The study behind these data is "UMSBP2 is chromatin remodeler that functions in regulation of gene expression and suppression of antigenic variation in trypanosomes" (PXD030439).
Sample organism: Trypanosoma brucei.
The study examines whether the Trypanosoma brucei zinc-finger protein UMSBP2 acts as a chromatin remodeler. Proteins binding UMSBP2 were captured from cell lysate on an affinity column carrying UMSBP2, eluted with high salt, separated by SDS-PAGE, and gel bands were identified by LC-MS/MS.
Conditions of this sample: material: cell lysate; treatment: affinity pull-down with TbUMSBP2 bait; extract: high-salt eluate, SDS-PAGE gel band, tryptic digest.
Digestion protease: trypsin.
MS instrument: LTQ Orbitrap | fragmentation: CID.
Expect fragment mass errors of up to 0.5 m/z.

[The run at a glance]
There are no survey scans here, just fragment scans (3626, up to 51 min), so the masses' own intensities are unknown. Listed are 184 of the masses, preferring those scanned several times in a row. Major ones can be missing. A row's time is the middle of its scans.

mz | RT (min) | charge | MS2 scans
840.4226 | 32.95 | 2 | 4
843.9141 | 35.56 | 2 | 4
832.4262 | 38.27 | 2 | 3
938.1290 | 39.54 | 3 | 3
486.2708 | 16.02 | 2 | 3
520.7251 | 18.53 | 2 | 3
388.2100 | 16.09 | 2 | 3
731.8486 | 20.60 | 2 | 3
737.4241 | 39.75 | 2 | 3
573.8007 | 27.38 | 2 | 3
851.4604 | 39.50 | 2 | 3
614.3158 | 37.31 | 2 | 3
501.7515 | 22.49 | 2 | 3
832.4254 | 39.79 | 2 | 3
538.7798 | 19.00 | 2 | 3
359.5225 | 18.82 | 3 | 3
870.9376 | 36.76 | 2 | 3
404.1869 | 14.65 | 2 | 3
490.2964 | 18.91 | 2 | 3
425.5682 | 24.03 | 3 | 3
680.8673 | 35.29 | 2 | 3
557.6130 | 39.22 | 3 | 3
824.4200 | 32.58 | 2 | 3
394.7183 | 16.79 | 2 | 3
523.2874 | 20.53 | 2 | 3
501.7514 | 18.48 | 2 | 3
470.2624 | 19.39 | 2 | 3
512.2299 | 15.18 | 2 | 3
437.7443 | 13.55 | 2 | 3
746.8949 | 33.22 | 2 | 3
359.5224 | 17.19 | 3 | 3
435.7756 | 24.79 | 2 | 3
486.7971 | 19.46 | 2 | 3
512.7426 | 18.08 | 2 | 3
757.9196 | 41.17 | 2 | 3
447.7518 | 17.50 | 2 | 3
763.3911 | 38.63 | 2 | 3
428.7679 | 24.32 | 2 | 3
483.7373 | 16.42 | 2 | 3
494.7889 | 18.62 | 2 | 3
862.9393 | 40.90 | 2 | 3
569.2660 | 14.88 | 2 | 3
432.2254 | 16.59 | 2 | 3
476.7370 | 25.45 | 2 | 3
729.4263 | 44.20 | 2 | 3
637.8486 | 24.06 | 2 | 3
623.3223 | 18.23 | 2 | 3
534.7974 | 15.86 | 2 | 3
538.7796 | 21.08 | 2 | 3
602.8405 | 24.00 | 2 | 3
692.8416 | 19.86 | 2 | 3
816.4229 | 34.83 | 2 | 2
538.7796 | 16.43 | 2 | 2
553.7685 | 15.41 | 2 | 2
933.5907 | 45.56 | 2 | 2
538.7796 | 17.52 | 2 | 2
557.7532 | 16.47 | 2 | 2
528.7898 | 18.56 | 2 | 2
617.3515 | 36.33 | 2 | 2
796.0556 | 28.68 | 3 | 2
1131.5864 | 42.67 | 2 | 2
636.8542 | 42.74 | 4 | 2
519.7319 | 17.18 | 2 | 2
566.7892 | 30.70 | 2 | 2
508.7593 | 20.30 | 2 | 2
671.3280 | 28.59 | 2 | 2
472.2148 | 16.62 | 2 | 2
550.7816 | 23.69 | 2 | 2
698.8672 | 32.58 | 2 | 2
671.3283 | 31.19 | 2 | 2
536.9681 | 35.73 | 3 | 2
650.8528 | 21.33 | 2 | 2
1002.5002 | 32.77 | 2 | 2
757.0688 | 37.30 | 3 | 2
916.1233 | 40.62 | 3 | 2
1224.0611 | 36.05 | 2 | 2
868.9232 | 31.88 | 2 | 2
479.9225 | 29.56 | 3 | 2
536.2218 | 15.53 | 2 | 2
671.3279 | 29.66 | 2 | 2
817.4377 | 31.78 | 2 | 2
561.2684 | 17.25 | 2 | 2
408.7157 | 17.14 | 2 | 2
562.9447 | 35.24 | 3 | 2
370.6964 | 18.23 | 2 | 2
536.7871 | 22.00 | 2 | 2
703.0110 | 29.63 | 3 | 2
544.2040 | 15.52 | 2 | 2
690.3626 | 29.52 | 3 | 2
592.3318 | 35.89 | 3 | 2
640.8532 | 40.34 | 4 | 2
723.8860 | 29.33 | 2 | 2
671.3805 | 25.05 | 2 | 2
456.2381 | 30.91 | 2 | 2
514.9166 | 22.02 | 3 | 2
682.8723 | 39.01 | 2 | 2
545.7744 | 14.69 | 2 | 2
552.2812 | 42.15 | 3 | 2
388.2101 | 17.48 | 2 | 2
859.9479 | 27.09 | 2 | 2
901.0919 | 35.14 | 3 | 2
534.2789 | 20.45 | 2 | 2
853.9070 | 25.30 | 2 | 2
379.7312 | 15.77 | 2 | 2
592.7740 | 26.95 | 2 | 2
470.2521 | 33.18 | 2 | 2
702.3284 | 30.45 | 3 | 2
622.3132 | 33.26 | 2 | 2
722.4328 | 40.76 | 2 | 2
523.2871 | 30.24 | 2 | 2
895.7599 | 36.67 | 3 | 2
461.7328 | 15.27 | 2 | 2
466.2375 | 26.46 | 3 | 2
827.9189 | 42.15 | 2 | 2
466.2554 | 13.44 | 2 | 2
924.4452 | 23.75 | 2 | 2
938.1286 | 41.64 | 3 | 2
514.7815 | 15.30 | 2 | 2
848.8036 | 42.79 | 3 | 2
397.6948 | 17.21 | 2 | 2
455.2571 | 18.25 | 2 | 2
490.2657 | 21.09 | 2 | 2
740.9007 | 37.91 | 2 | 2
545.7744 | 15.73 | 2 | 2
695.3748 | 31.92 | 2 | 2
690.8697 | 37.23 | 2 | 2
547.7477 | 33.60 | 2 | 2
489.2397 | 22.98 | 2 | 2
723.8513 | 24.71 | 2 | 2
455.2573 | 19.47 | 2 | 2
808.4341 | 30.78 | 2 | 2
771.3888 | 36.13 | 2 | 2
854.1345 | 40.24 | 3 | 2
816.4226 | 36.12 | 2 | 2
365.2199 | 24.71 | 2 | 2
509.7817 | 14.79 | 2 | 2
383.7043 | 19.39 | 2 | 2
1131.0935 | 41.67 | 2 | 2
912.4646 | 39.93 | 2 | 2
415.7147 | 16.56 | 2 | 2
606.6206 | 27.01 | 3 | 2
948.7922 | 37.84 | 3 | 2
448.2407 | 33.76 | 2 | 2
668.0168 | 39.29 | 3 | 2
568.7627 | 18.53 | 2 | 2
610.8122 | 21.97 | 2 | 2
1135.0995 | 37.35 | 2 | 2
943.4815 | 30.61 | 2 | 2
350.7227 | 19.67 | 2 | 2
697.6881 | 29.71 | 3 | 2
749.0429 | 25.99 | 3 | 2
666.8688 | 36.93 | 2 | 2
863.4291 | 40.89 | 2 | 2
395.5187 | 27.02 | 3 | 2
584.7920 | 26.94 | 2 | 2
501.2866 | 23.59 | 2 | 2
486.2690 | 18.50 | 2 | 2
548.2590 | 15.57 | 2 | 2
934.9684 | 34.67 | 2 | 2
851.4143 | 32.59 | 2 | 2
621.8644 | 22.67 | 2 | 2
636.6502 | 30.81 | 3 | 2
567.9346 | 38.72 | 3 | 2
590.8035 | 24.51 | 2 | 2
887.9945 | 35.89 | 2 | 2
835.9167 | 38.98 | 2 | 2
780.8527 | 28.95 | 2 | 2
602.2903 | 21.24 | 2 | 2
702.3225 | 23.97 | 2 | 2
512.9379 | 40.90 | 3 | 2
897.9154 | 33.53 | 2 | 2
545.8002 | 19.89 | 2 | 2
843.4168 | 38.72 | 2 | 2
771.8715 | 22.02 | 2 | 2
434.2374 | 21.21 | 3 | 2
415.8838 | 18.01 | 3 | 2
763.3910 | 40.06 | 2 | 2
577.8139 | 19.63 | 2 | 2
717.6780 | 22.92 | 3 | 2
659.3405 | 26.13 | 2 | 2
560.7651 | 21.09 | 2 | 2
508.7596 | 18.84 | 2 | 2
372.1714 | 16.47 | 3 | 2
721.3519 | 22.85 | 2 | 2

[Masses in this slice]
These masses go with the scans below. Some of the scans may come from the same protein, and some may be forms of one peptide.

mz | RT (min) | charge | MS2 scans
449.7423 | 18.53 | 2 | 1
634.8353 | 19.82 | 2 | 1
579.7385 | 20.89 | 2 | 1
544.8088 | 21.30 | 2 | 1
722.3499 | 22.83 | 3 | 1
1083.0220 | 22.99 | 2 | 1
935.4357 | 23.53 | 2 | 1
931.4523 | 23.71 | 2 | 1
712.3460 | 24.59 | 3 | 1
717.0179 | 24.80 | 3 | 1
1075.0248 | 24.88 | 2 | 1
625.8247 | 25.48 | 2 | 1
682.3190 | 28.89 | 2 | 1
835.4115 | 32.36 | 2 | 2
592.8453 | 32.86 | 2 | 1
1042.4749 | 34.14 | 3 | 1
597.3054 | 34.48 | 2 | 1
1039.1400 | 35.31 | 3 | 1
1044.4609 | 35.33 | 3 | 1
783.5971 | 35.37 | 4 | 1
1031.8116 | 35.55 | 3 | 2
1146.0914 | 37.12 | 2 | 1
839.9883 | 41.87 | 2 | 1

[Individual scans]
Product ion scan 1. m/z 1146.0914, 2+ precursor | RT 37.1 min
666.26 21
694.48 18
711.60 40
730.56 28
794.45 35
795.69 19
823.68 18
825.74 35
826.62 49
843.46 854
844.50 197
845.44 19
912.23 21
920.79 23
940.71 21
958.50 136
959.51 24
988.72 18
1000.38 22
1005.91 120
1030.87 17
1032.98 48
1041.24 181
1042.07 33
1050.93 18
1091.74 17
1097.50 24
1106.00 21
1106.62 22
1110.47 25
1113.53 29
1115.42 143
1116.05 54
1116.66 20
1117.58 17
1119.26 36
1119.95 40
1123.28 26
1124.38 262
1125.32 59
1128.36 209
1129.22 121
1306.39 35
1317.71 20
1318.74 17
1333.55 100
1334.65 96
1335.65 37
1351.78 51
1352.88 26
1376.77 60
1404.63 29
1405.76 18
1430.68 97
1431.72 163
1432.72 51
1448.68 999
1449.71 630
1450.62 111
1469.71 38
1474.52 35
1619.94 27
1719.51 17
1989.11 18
Annotated peaks: no assignments
Rank 1: unidentified

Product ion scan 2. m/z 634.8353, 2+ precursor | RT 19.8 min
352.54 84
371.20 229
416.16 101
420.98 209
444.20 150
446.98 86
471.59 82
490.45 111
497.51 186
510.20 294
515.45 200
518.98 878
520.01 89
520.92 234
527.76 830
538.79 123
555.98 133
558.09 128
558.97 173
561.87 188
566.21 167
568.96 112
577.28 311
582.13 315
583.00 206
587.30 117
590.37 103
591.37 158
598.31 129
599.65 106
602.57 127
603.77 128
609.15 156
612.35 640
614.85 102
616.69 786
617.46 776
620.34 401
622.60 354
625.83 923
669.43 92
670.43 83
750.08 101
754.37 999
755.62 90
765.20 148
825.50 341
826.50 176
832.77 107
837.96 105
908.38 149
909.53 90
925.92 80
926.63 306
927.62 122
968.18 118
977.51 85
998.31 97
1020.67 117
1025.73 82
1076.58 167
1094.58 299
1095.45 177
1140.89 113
Annotated peaks: 371.20 -> y3 | 444.20 -> b4 | 515.45 -> b5 | 527.76 -> y10²⁺ | 582.13 -> y5 | 612.35 -> b6-H2O | 625.83 -> prec-H2O²⁺ | 669.43 -> b7-H2O | 754.37 -> y7 | 825.50 -> y8 | 826.50 -> y8 13C | 926.63 -> y9 | 927.62 -> y9 13C | 977.51 -> b10-H2O | 1076.58 -> b11-H2O | 1094.58 -> b11 | 1095.45 -> b11 13C
Rank 1: TLQTADGPNPVR [probable, 90%]

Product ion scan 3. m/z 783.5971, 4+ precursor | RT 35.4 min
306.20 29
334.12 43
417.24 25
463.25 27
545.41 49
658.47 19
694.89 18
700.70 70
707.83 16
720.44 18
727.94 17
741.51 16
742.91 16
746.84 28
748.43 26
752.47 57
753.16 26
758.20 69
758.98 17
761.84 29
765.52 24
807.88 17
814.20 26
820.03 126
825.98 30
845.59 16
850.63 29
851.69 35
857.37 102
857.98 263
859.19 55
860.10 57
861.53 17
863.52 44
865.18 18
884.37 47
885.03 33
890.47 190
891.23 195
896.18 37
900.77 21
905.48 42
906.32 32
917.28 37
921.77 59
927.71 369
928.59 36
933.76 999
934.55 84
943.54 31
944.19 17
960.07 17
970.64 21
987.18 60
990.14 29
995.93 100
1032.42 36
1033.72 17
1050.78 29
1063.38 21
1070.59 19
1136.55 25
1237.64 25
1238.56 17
Annotated peaks: 306.20 -> a2 | 334.12 -> b2 | 417.24 -> y3 | 463.25 -> b3 | 545.41 -> y4 | 820.03 -> y22³⁺ | 825.98 -> b14²⁺ | 857.37 -> y23³⁺ | 890.47 -> y24³⁺ | 927.71 -> y25-H2O³⁺ or y25-NH3³⁺ | 933.76 -> y25³⁺ | 995.93 -> y26³⁺ | 1032.42 -> y9 | 1063.38 -> y19²⁺ | 1136.55 -> b20²⁺ | 1237.64 -> b22²⁺
Rank 1: FWEVISDEHGVDPTGTYQGDSDLQLER and a calcium ion in place of two protons (+37.947 Da), position not fixed by the fragments [probable, 90%]

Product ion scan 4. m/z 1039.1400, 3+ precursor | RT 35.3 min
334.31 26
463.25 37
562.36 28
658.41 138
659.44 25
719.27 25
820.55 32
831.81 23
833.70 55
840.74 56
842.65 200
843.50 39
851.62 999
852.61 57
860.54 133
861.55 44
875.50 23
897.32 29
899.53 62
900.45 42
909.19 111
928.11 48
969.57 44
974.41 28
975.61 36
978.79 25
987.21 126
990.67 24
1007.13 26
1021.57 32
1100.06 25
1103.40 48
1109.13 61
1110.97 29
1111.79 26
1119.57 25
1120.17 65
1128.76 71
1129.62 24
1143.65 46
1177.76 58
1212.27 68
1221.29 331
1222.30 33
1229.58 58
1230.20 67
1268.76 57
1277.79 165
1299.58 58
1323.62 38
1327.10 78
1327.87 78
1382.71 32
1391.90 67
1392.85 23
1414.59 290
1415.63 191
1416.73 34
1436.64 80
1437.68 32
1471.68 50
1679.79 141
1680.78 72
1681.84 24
Relative to scan 3, the neutral mass is about 15.96 Da lighter. Shared peaks include that scan's b2 and b3. Moved by the same mass, divided by the ion's charge: scan 3's b22²⁺ to 1229.58.
Annotated peaks: 334.31 -> b2 | 463.25 -> b3 | 562.36 -> b4 | 658.41 -> y5 | 659.44 -> y5 13C | 860.54 -> y7 | 861.55 -> y7 13C | 899.53 -> b7 | 900.45 -> b7 13C | 975.61 -> y8 | 1100.06 -> y20-H2O²⁺ | 1109.13 -> y20²⁺ | 1143.65 -> y10-NH3 | 1177.76 -> y21²⁺ | 1221.29 -> y22²⁺ | 1229.58 -> b22²⁺ | 1277.79 -> y23²⁺ | 1323.62 -> y11 | 1327.10 -> y24²⁺ | 1391.90 -> y25²⁺ | 1436.64 -> b12 | 1437.68 -> b12 13C | 1679.79 -> y15 | 1680.78 -> y15 13C
Rank 1: FWEVISDEHGVDPTGTYQGDSDLQLER plus a sodium ion in place of a proton (+21.982 Da), site not determined [probable, 90%]

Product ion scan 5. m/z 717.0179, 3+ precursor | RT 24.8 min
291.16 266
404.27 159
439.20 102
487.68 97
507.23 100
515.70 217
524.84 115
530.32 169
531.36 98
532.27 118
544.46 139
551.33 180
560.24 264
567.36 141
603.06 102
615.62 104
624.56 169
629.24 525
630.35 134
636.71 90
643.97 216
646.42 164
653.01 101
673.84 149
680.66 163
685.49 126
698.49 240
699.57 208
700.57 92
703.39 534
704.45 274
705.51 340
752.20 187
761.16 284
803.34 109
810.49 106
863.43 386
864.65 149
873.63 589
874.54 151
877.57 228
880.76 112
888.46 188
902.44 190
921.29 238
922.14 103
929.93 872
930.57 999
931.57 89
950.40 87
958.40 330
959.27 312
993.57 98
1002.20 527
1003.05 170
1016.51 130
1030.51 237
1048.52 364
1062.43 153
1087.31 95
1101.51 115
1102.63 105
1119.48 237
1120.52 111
Annotated peaks: 291.16 -> y3 | 404.27 -> y4 | 515.70 -> b8²⁺ or y10-H2O²⁺ | 524.84 -> y10²⁺ | 530.32 -> b4 | 532.27 -> y5 | 551.33 -> b9²⁺ or y11-H2O²⁺ | 560.24 -> y11²⁺ | 624.56 -> y12²⁺ | 643.97 -> b11²⁺ | 646.42 -> y6 | 673.84 -> y13²⁺ | 703.39 -> y7 | 704.45 -> y7 13C | 761.16 -> y14²⁺ | 803.34 -> b6 | 810.49 -> y15²⁺ | 863.43 -> y8 | 873.63 -> b15²⁺ | 902.44 -> b7 | 929.93 -> b16²⁺ | 958.40 -> b17²⁺ | 1002.20 -> b18²⁺ | 1030.51 -> b8 | 1048.52 -> y10 | 1101.51 -> b9 | 1119.48 -> y11 | 1120.52 -> y11 13C
Rank 1: MREIVC(pam)VQAGQC(cam)GNQIGSK [likely, 75%] or none of these [unlikely, 25%]

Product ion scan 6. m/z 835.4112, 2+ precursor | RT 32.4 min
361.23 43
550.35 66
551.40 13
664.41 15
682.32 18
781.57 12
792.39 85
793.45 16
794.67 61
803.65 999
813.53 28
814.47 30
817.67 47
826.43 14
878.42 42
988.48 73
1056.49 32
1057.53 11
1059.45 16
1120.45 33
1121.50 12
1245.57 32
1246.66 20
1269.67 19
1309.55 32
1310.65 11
Annotated peaks: 361.23 -> y3 | 550.35 -> b5 | 551.40 -> b5 13C | 792.39 -> b7 | 793.45 -> b7 13C | 878.42 -> y8 | 1120.45 -> y10 | 1121.50 -> y10 13C | 1309.55 -> b12 | 1310.65 -> b12 13C
Rank 1: SVLIDLEPGTM(ox)DSVR and a sodium ion in place of a proton (+21.982 Da), position not fixed by the fragments [possible, 40%] or none of these [possible, 60%]

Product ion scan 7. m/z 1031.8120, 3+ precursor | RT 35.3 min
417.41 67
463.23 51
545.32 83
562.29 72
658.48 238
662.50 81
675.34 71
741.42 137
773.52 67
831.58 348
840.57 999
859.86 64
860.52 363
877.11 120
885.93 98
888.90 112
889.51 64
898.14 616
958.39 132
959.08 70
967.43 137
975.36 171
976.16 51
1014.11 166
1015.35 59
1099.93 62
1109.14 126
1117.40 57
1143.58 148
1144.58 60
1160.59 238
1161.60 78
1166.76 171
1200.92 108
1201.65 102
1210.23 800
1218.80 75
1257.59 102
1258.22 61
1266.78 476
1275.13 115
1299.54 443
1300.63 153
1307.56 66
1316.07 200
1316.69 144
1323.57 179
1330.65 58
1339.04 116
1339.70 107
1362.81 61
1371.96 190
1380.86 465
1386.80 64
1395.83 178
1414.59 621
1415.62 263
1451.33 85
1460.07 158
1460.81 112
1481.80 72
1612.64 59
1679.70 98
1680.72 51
Against scan 4, this peptide measures about 21.98 Da lighter. Shared peaks include that scan's b3, b4, y5, y7, y8, y11 and y15. Moved by the same mass, divided by the ion's charge: scan 4's b12 to 1414.59, b22²⁺ to 1218.80, y21²⁺ to 1166.76, y22²⁺ to 1210.23, y23²⁺ to 1266.78.
Annotated peaks: 417.41 -> y3 | 463.23 -> b3 | 545.32 -> y4 | 562.29 -> b4 | 658.48 -> y5 | 662.50 -> y11²⁺ | 675.34 -> b5 | 741.42 -> y13²⁺ | 773.52 -> y6 | 831.58 -> y15-H2O²⁺ | 840.57 -> y15²⁺ | 860.52 -> y7 | 877.11 -> b16-H2O²⁺ or b7 | 885.93 -> b16²⁺ | 888.90 -> y16-H2O²⁺ | 898.14 -> y16²⁺ | 958.39 -> y8-NH3 or b17-H2O²⁺ | 975.36 -> y8 | 1099.93 -> y20-H2O²⁺ | 1117.40 -> b20²⁺ | 1143.58 -> b9 | 1144.58 -> b9 13C | 1160.59 -> y10 | 1161.60 -> y10 13C | 1166.76 -> y21²⁺ | 1210.23 -> y22²⁺ | 1218.80 -> b22²⁺ | 1257.59 -> y23-H2O²⁺ | 1266.78 -> y23²⁺ | 1275.13 -> b23²⁺ | 1299.54 -> b11 | 1300.63 -> b11 13C | 1316.07 -> y24²⁺ | 1323.57 -> y11 | 1339.04 -> b24²⁺ | 1380.86 -> y25²⁺ | 1395.83 -> b25²⁺ | 1414.59 -> b12 | 1415.62 -> b12 13C | 1451.33 -> b26-H2O²⁺ | 1460.07 -> b26²⁺ | 1481.80 -> y13 | 1612.64 -> b14 | 1679.70 -> y15 | 1680.72 -> y15 13C
Rank 1: FWEVISDEHGVDPTGTYQGDSDLQLER [confident, 99%]

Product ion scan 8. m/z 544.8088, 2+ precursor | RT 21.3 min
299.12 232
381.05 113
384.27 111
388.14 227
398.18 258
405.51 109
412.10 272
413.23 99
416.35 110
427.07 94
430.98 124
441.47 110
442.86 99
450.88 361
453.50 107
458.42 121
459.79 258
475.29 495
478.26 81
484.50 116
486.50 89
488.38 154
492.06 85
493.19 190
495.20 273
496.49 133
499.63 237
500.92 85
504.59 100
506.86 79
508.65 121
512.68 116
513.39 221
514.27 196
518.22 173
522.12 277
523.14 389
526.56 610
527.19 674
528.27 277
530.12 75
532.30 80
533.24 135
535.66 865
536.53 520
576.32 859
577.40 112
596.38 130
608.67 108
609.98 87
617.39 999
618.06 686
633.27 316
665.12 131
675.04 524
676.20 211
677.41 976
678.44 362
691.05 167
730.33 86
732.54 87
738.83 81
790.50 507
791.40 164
Annotated peaks: 299.12 -> b3 | 384.27 -> a4 | 388.14 -> y3 | 412.10 -> b4 | 413.23 -> b4 13C | 475.29 -> y4 | 513.39 -> b5 | 535.66 -> prec-H2O²⁺ | 576.32 -> y5 | 577.40 -> y5 13C | 596.38 -> b6-H2O | 677.41 -> y6 | 678.44 -> y6 13C | 790.50 -> y7 | 791.40 -> y7 13C
Rank 1: LGQLTTSNVR [confident, 99%]

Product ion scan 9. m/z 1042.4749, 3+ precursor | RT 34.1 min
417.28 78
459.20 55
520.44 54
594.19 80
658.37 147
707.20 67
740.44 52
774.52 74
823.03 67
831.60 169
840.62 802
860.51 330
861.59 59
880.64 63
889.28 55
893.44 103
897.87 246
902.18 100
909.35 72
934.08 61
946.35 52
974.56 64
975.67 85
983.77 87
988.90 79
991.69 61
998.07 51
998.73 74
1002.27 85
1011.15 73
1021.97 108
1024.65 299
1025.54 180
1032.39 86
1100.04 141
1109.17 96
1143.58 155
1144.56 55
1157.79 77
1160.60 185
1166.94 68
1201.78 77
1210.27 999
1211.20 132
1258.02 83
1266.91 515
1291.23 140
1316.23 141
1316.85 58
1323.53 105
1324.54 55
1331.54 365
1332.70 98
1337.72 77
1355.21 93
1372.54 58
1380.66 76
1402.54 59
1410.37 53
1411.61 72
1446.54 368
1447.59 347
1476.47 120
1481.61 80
Against scan 7, the neutral mass is about 31.99 Da heavier. Recurring here: that scan's y11, y13, y15²⁺, y16²⁺, y22²⁺, y23²⁺, y24²⁺ and y25²⁺. Shifted by that mass, divided by the ion's charge: scan 7's b4 to 594.19, b5 to 707.20, b11 to 1331.54, b12 to 1446.54, b16²⁺ to 902.18.
Annotated peaks: 417.28 -> y3 | 594.19 -> b4 | 658.37 -> y5 | 707.20 -> b5 | 823.03 -> b14²⁺ | 831.60 -> y15-H2O²⁺ | 840.62 -> y15²⁺ | 860.51 -> y7 | 861.59 -> y7 13C | 897.87 -> y16²⁺ | 902.18 -> b16²⁺ | 909.35 -> b7 | 974.56 -> b17-H2O²⁺ | 975.67 -> y8 or y18²⁺ | 983.77 -> b17²⁺ | 1032.39 -> y9 | 1100.04 -> y20-H2O²⁺ | 1109.17 -> y20²⁺ | 1143.58 -> y10-NH3 | 1144.56 -> y10-NH3 13C | 1160.60 -> y10 | 1210.27 -> y22²⁺ | 1258.02 -> y23-NH3²⁺ or y23-H2O²⁺ | 1266.91 -> y23²⁺ | 1291.23 -> b23²⁺ | 1316.23 -> y24²⁺ | 1323.53 -> y11 | 1324.54 -> y11 13C | 1331.54 -> b11 | 1332.70 -> b11 13C | 1355.21 -> b24²⁺ | 1380.66 -> y25²⁺ | 1411.61 -> b25²⁺ | 1446.54 -> b12 | 1447.59 -> b12 13C | 1476.47 -> b26²⁺ | 1481.61 -> y13
Rank 1: FW(diox)EVISDEHGVDPTGTYQGDSDLQLER [probable, 85%] or none of these [unlikely, 15%]

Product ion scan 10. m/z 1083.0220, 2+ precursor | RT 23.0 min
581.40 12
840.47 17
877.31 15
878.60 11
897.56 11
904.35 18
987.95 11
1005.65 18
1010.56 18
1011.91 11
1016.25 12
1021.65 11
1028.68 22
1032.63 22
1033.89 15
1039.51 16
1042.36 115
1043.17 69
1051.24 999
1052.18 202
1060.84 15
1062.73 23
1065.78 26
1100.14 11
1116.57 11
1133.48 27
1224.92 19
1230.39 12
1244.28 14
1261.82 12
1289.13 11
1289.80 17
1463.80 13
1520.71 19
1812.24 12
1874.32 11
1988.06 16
Annotated peaks: 1032.63 -> b8 | 1062.73 -> y10 | 1133.48 -> y11
Rank 1: M(ox)REIVC(cam)VQAGQC(pam)GNQIGSK [unlikely, 35%] or none of these [likely, 65%]

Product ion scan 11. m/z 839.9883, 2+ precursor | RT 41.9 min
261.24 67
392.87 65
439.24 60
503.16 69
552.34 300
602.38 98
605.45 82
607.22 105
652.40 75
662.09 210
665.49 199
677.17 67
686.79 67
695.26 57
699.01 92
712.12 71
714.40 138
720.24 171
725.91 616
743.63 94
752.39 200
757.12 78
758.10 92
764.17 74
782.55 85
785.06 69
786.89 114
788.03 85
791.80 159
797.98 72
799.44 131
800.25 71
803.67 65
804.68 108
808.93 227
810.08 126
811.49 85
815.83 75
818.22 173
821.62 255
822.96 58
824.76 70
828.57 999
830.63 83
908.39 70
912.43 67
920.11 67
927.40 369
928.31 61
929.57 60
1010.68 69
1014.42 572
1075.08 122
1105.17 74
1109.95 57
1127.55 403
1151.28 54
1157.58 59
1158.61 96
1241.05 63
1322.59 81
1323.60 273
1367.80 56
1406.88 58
Annotated peaks: 261.24 -> y3 | 439.24 -> b4 | 503.16 -> y5 | 552.34 -> b5 | 602.38 -> y6 | 665.49 -> b6 | 714.40 -> y7-NH3 | 725.91 -> y14²⁺ | 752.39 -> b7 | 782.55 -> y15²⁺ | 811.49 -> y8-NH3 | 828.57 -> y8 | 927.40 -> y9 | 928.31 -> y9 13C | 1014.42 -> y10 | 1127.55 -> y11 | 1158.61 -> b11-H2O
Rank 1: DIPLIISVPEVELGGK [confident, 99%]

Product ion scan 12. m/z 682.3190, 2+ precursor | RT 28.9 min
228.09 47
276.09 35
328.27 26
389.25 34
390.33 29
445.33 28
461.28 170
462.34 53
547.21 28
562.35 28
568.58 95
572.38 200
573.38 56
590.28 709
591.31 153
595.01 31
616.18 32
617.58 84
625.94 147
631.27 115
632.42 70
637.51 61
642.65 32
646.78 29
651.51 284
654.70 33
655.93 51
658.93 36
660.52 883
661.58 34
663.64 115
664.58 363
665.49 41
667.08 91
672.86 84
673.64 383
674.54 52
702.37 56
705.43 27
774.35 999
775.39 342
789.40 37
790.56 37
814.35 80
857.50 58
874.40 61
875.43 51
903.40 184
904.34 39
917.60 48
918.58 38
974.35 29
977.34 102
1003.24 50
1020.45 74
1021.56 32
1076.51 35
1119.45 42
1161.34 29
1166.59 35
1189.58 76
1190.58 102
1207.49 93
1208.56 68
Annotated peaks: 228.09 -> b2 | 461.28 -> y5 | 568.58 -> y10²⁺ | 572.38 -> y6-H2O | 573.38 -> y6-H2O 13C | 590.28 -> y6 | 591.31 -> y6 13C | 625.94 -> y11²⁺ | 673.64 -> prec-H2O²⁺ | 774.35 -> b6 | 775.39 -> b6 13C | 874.40 -> y8 | 903.40 -> b7 | 904.34 -> b7 13C | 974.35 -> b8 | 1020.45 -> y9-NH3 | 1021.56 -> y9-NH3 13C | 1119.45 -> y10-NH3 | 1189.58 -> b11
Rank 1: INVYFDEATGGR with a sodium ion in place of a proton (+21.982 Da); the site is not settled [probable, 90%]

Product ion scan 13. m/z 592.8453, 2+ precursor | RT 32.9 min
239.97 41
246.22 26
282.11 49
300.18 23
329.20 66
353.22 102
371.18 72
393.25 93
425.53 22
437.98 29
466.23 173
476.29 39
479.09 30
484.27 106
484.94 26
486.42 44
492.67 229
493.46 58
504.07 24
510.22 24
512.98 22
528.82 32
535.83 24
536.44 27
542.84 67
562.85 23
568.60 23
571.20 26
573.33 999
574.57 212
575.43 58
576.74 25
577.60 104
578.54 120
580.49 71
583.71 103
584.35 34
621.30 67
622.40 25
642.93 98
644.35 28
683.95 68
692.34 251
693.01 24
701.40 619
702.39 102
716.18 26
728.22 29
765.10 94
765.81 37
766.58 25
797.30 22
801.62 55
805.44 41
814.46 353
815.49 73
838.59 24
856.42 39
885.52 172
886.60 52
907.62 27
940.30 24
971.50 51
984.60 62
Annotated peaks: 282.11 -> b3-H2O | 300.18 -> b3 | 329.20 -> y3 | 353.22 -> b4-H2O | 371.18 -> b4 | 466.23 -> b5-H2O | 476.29 -> y4 | 484.27 -> b5 | 492.67 -> y9²⁺ | 573.33 -> y5 | 583.71 -> prec-H2O²⁺ | 692.34 -> b7-NH3 | 701.40 -> y6 | 702.39 -> y6 13C | 814.46 -> y7 | 815.49 -> y7 13C | 838.59 -> b8-H2O | 856.42 -> b8 | 885.52 -> y8 | 886.60 -> y8 13C | 984.60 -> y9
Rank 1: LSVALQPFGPR [confident, 99%]

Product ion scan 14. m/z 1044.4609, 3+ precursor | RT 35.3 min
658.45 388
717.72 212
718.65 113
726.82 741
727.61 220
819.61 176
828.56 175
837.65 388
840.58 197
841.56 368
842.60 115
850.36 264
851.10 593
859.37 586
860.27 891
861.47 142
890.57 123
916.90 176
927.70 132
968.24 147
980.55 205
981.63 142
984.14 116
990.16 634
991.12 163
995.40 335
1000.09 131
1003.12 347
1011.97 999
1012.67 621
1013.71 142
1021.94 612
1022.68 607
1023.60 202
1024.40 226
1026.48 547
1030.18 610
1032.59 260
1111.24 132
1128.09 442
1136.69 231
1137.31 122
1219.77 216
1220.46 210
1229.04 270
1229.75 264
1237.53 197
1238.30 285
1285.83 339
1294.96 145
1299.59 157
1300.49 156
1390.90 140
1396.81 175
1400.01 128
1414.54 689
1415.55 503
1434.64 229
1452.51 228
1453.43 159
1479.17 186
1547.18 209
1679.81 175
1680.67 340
Annotated peaks: 658.45 -> y5 | 726.82 -> b12²⁺ | 840.58 -> y15²⁺ | 859.37 -> b7-H2O | 860.27 -> y7 | 861.47 -> y7 13C | 890.57 -> y24³⁺ | 916.90 -> y16²⁺ | 995.40 -> y18²⁺ or y26³⁺ | 1032.59 -> y9 | 1128.09 -> y20²⁺ | 1136.69 -> b20²⁺ | 1237.53 -> b22²⁺ | 1285.83 -> y23²⁺ | 1299.59 -> b11 | 1300.49 -> b11 13C | 1400.01 -> y25²⁺ | 1414.54 -> b25²⁺ | 1434.64 -> b12-H2O | 1452.51 -> b12 | 1453.43 -> b12 13C | 1479.17 -> b26²⁺ | 1679.81 -> y15
Rank 1: FWEVISDEHGVDPTGTYQGDSDLQLER + a calcium ion in place of two protons (+37.947 Da) (site open) [possible, 40%] or none of these [possible, 60%]

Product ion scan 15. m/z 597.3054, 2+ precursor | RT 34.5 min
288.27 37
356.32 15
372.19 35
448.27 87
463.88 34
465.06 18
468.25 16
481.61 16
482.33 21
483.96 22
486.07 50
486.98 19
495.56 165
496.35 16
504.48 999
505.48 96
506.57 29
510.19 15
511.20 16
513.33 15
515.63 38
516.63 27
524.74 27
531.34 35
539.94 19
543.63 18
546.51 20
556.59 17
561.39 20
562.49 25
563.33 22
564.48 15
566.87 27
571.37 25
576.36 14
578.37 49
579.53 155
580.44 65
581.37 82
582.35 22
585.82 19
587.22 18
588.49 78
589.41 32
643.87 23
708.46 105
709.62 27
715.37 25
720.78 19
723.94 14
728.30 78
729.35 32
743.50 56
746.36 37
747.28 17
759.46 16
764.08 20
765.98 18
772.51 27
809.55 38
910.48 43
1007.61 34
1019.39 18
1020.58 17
Annotated peaks: 288.27 -> y2 | 448.27 -> y3 | 495.56 -> y8-H2O²⁺ | 504.48 -> y8²⁺ | 571.37 -> a6 | 578.37 -> y4-NH3 | 581.37 -> b6-H2O | 582.35 -> b6-H2O 13C | 588.49 -> prec-H2O²⁺ | 708.46 -> y5 | 709.62 -> y5 13C | 746.36 -> b7 | 747.28 -> b7 13C | 809.55 -> y6 | 910.48 -> y7 | 1007.61 -> y8
Rank 1: DAPTTLFC(cam)LR [confident, 99%]

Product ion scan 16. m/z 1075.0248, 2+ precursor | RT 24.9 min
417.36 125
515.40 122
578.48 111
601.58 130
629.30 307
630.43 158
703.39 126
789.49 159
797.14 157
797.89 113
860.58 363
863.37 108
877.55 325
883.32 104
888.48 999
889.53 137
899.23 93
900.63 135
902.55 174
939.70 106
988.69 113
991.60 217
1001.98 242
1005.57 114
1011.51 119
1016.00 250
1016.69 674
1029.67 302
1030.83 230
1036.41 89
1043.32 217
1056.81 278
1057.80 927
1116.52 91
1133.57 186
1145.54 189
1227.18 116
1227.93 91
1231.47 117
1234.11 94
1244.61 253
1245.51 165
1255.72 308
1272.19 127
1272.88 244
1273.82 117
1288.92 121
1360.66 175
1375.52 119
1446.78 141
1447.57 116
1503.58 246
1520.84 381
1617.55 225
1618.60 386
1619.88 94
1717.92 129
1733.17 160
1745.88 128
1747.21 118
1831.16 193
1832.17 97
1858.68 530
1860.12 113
Annotated peaks: 417.36 -> b3 | 515.40 -> y5-NH3 | 629.30 -> b5 | 630.43 -> b5 13C | 703.39 -> y7 | 789.49 -> b6 | 860.58 -> a7 or y8-NH3 | 877.55 -> y8 | 888.48 -> b7 | 889.53 -> b7 13C | 1005.57 -> y9 | 1016.69 -> b8 | 1116.52 -> y11-NH3 or a10 | 1133.57 -> y11 | 1244.61 -> y12-NH3 or a11 | 1255.72 -> b11-NH3 | 1360.66 -> y13 | 1446.78 -> b12 | 1503.58 -> b13 | 1520.84 -> y14 | 1619.88 -> y15 | 1745.88 -> b15 | 1858.68 -> b16
Rank 1: MREIVC(cam)VQAGQC(pam)GNQIGSK [probable, 90%]

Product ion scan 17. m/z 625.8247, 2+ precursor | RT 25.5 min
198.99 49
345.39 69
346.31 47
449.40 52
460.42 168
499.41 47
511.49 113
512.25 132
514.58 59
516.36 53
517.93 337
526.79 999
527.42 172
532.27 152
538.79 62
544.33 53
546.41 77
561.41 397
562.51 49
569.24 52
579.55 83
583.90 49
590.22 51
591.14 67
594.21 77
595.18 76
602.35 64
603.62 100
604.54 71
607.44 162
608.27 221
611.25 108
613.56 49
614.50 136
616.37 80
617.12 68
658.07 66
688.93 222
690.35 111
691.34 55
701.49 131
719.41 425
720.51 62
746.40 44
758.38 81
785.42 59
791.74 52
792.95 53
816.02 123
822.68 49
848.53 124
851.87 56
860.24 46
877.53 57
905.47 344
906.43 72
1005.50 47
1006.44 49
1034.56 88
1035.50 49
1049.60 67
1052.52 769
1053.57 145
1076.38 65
Annotated peaks: 345.39 -> y3 | 460.42 -> y4 | 517.93 -> y10-H2O²⁺ | 526.79 -> y10²⁺ | 532.27 -> b5 | 544.33 -> y5-NH3 | 561.41 -> y5 | 562.51 -> y5 13C | 690.35 -> b7 | 691.34 -> b7 13C | 701.49 -> y7-H2O | 719.41 -> y7 | 720.51 -> y7 13C | 848.53 -> y8 | 905.47 -> y9 | 906.43 -> b9 | 1005.50 -> b10 | 1034.56 -> y10-H2O | 1052.52 -> y10 | 1053.57 -> y10 13C
Rank 1: VVFGESATDVAR [confident, 99%]

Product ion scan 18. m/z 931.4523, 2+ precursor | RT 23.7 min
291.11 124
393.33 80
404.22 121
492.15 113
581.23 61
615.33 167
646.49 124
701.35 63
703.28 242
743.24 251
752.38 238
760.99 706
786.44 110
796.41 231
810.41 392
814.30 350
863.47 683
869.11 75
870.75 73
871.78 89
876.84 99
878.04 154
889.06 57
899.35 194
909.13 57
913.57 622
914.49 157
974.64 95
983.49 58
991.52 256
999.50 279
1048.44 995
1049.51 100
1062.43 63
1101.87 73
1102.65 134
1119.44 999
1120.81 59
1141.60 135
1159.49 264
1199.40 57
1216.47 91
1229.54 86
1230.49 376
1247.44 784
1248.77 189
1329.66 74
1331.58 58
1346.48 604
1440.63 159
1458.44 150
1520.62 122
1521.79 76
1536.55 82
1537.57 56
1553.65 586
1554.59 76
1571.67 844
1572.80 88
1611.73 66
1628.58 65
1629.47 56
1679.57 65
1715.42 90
Compared with scan 16, this peptide measures about 287.14 Da lighter. The peaks in common include scan 16's y7 and y14. Shifted by that mass: that scan's b12 to 1159.49 (b10 here), b13 to 1216.47 (b11 here), b15 to 1458.44 (b13 here), b16 to 1571.67 (b14 here).
Annotated peaks: 291.11 -> y3 | 404.22 -> y4 | 615.33 -> b5 | 646.49 -> y6 | 703.28 -> y7 | 743.24 -> b6 | 760.99 -> y14²⁺ | 786.44 -> a7 | 796.41 -> b7-H2O | 810.41 -> y15²⁺ | 814.30 -> b7 | 863.47 -> y8 | 991.52 -> y9 | 999.50 -> b9 | 1048.44 -> y10 | 1049.51 -> y10 13C | 1119.44 -> y11 | 1141.60 -> b10-H2O | 1159.49 -> b10 | 1199.40 -> b11-NH3 | 1216.47 -> b11 | 1229.54 -> y12-H2O | 1230.49 -> y12-NH3 | 1247.44 -> y12 | 1329.66 -> y13-NH3 | 1346.48 -> y13 | 1440.63 -> b13-H2O | 1458.44 -> b13 | 1520.62 -> y14 | 1521.79 -> y14 13C | 1553.65 -> b14-H2O | 1571.67 -> b14 | 1572.80 -> b14 13C | 1611.73 -> b15-NH3 | 1628.58 -> b15 | 1629.47 -> b15 13C
Rank 1: EIVC(pam)VQAGQC(cam)GNQIGSK [probable, 90%]

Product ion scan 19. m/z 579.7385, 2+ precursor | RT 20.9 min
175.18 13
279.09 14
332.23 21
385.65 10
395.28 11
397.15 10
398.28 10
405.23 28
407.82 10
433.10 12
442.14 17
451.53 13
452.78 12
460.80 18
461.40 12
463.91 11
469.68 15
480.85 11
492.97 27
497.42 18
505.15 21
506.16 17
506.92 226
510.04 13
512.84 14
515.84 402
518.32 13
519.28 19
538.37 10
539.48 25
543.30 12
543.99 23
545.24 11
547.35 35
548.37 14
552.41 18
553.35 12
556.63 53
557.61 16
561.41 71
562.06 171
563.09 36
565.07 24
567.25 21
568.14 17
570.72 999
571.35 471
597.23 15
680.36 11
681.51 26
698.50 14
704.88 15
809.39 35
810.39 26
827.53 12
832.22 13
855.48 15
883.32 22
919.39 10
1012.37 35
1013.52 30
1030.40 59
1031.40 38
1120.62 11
Annotated peaks: no assignments
Rank 1: unassigned

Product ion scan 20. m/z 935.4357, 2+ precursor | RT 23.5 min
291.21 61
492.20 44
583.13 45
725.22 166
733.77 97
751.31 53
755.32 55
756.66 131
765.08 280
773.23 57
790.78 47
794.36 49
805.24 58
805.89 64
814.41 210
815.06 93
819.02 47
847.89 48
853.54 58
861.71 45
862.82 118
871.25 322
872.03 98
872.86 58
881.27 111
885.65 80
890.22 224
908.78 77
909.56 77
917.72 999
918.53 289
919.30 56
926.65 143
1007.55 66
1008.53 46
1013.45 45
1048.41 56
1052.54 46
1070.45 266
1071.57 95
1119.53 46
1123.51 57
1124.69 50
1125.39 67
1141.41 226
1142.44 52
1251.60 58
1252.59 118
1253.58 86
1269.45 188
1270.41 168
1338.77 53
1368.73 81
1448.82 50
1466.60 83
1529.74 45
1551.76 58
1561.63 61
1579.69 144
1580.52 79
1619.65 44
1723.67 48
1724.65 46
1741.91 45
Annotated peaks: no assignments
Rank 1: not identified

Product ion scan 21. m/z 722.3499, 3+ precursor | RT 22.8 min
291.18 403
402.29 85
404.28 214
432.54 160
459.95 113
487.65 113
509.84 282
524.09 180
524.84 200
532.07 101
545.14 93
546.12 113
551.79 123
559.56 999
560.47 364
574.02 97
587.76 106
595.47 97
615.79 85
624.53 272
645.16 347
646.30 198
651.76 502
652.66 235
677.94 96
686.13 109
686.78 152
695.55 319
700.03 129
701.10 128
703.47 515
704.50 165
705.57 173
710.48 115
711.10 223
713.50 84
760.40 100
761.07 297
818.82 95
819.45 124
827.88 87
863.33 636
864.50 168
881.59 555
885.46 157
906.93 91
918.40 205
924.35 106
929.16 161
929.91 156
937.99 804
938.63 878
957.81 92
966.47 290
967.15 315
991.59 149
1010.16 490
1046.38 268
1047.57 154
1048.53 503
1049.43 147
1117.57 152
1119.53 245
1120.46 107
Relative to scan 18, the neutral mass is about 303.14 Da heavier. Shared peaks include scan 18's y3, y4, y7, y8, y9, y10, y11 and y14²⁺. Moved by the same mass: scan 18's b5 to 918.40 (b7 here), b6 to 1046.38 (b8 here), b7 to 1117.57 (b9 here).
Annotated peaks: 291.18 -> y3 | 404.28 -> y4 | 459.95 -> b7²⁺ | 524.84 -> y10²⁺ | 546.12 -> b4 | 559.56 -> b9²⁺ | 587.76 -> b10²⁺ | 624.53 -> y12²⁺ | 645.16 -> b5 | 651.76 -> b11²⁺ | 703.47 -> y7 | 704.50 -> y7 13C | 760.40 -> b13²⁺ | 761.07 -> y14²⁺ | 819.45 -> b6 | 863.33 -> y8 | 864.50 -> y8 13C | 881.59 -> b15²⁺ | 918.40 -> b7 | 937.99 -> b16²⁺ | 966.47 -> b17²⁺ | 991.59 -> y9 | 1010.16 -> b18²⁺ | 1046.38 -> b8 | 1047.57 -> b8 13C | 1048.53 -> y10 | 1049.43 -> y10 13C | 1117.57 -> b9 | 1119.53 -> y11 | 1120.46 -> y11 13C
Rank 1: M(ox)REIVC(pam)VQAGQC(cam)GNQIGSK [probable, 90%]

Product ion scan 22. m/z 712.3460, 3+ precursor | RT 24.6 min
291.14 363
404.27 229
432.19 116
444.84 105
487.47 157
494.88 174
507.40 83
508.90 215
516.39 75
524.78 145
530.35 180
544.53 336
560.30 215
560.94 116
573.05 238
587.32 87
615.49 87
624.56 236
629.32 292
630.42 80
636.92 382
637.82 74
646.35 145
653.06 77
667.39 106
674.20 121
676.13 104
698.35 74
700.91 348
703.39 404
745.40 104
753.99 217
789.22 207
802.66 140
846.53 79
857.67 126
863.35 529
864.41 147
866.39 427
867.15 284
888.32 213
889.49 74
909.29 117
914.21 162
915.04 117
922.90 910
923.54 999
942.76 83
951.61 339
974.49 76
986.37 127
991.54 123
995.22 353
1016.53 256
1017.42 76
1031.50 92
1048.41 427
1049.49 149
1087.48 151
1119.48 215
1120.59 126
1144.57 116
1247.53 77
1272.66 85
Against scan 16, this peptide measures about 14.02 Da lighter. The peaks in common include that scan's b5, b6, b7, b8 and y7. Moved by the same mass: that scan's y8 to 863.35, y9 to 991.54, y11 to 1119.48.
Annotated peaks: 291.14 -> y3 | 404.27 -> y4 | 432.19 -> y8²⁺ | 444.84 -> b7²⁺ | 508.90 -> b8²⁺ | 524.78 -> y10²⁺ | 530.35 -> b4 | 544.53 -> b9²⁺ | 560.30 -> y11²⁺ | 573.05 -> b10²⁺ | 624.56 -> y12²⁺ | 629.32 -> b5 | 630.42 -> b5 13C | 636.92 -> b11²⁺ | 646.35 -> y6 | 674.20 -> y13²⁺ | 703.39 -> y7 | 753.99 -> y14²⁺ | 789.22 -> b6 | 863.35 -> y8 | 864.41 -> y8 13C | 866.39 -> b15²⁺ | 888.32 -> b7 | 889.49 -> b7 13C | 922.90 -> b16²⁺ | 951.61 -> b17²⁺ | 974.49 -> y9-NH3 | 991.54 -> y9 | 995.22 -> b18²⁺ | 1016.53 -> b8 | 1017.42 -> b8 13C | 1048.41 -> y10 | 1049.49 -> y10 13C | 1087.48 -> b9 | 1119.48 -> y11 | 1120.59 -> y11 13C | 1144.57 -> b10 | 1247.53 -> y12 | 1272.66 -> b11
Rank 1: MREIVC(cam)VQAGQC(cam)GNQIGSK [confident, 99%]

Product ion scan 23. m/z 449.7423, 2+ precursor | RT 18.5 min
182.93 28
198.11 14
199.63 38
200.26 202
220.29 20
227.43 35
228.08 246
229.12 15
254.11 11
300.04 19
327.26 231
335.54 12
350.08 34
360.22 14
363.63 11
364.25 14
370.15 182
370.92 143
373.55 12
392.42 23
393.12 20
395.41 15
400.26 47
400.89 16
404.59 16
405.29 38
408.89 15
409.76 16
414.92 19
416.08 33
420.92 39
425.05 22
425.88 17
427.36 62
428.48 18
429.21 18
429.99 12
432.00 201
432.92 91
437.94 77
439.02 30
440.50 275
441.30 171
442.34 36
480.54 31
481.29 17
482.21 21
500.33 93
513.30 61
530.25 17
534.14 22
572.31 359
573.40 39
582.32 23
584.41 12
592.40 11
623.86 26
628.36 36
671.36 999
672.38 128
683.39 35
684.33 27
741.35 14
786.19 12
Annotated peaks: 200.26 -> a2 | 228.08 -> b2 | 327.26 -> b3 | 400.26 -> y4 | 482.21 -> b5-NH3 | 572.31 -> y6 | 573.40 -> y6 13C | 671.36 -> y7 | 672.38 -> y7 13C
Rank 1: NIVDGPAGR [probable, 95%]

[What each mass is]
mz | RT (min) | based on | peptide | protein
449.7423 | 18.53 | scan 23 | NIVDGPAGR | Tb07.10C21.130
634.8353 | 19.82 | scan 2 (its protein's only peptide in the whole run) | TLQTADGPNPVR | Nucleic acid binding protein, putative (Q383X8) (rests on one peptide)
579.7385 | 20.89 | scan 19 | not assigned | -
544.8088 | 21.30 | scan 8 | LGQLTTSNVR | Tb07.30D13.460
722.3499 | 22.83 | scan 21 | M(ox)REIVC(pam)VQAGQC(cam)GNQIGSK | Tubulin beta chain (Q4GYY6)
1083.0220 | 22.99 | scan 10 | M(ox)REIVC(cam)VQAGQC(pam)GNQIGSK (only a guess) | Tubulin beta chain (Q4GYY6), if the peptide is right
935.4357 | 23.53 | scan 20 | not assigned | -
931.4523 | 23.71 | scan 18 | EIVC(pam)VQAGQC(cam)GNQIGSK | Tubulin beta chain (Q4GYY6)
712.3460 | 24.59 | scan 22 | MREIVC(cam)VQAGQC(cam)GNQIGSK | Tubulin beta chain (Q4GYY6)
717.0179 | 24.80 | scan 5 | MREIVC(pam)VQAGQC(cam)GNQIGSK (uncertain) | Tubulin beta chain (Q4GYY6), if the peptide is right
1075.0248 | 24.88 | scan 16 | MREIVC(cam)VQAGQC(pam)GNQIGSK | Tubulin beta chain (Q4GYY6)
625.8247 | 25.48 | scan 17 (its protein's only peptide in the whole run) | VVFGESATDVAR | Tb04.5E12.960 (rests on one peptide)
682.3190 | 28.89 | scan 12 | INVYFDEATGGR with a sodium ion in place of a proton (+21.982 Da); the site is not settled | Tubulin beta chain (Q4GYY6)
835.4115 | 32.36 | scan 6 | SVLIDLEPGTM(ox)DSVR and a sodium ion in place of a proton (+21.982 Da), position not fixed by the fragments (only a guess) | Tubulin beta chain (Q4GYY6), if the peptide is right
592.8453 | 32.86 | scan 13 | LSVALQPFGPR | Tb07.10C21.130
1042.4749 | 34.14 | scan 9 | FW(diox)EVISDEHGVDPTGTYQGDSDLQLER | Tubulin beta chain (Q4GYY6)
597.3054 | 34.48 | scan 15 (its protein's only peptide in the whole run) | DAPTTLFC(cam)LR | Uncharacterized protein (Q4GZ72) (rests on one peptide)
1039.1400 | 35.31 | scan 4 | FWEVISDEHGVDPTGTYQGDSDLQLER with a sodium ion in place of a proton (+21.982 Da); the site is not settled | Tubulin beta chain (Q4GYY6)
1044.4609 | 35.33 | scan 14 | FWEVISDEHGVDPTGTYQGDSDLQLER with a calcium ion in place of two protons (+37.947 Da) (unlocalised) (only a guess) | Tubulin beta chain (Q4GYY6), if the peptide is right
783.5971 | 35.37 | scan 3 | FWEVISDEHGVDPTGTYQGDSDLQLER and a calcium ion in place of two protons (+37.947 Da), position not fixed by the fragments | Tubulin beta chain (Q4GYY6)
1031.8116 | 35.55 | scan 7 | FWEVISDEHGVDPTGTYQGDSDLQLER | Tubulin beta chain (Q4GYY6)
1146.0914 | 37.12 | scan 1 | not assigned | -
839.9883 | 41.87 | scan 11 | DIPLIISVPEVELGGK | Tb07.10C21.130

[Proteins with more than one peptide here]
- Scans 3, 4, 7, 9, 12, 16, 18, 21 and 22: 4 peptides of Tubulin beta chain (TB927.1.2330, Q4GYY6). These scans cover residues 1-58 of its 442 residues. Scans 5, 6, 10 and 14 may belong here too.
- Scans 11, 13 and 23: 3 peptides of Monooxygenase, putative (Tb07.10C21.130, Q582J7). These scans cover residues 228-236, 355-370 and 382-392 of its 515 residues.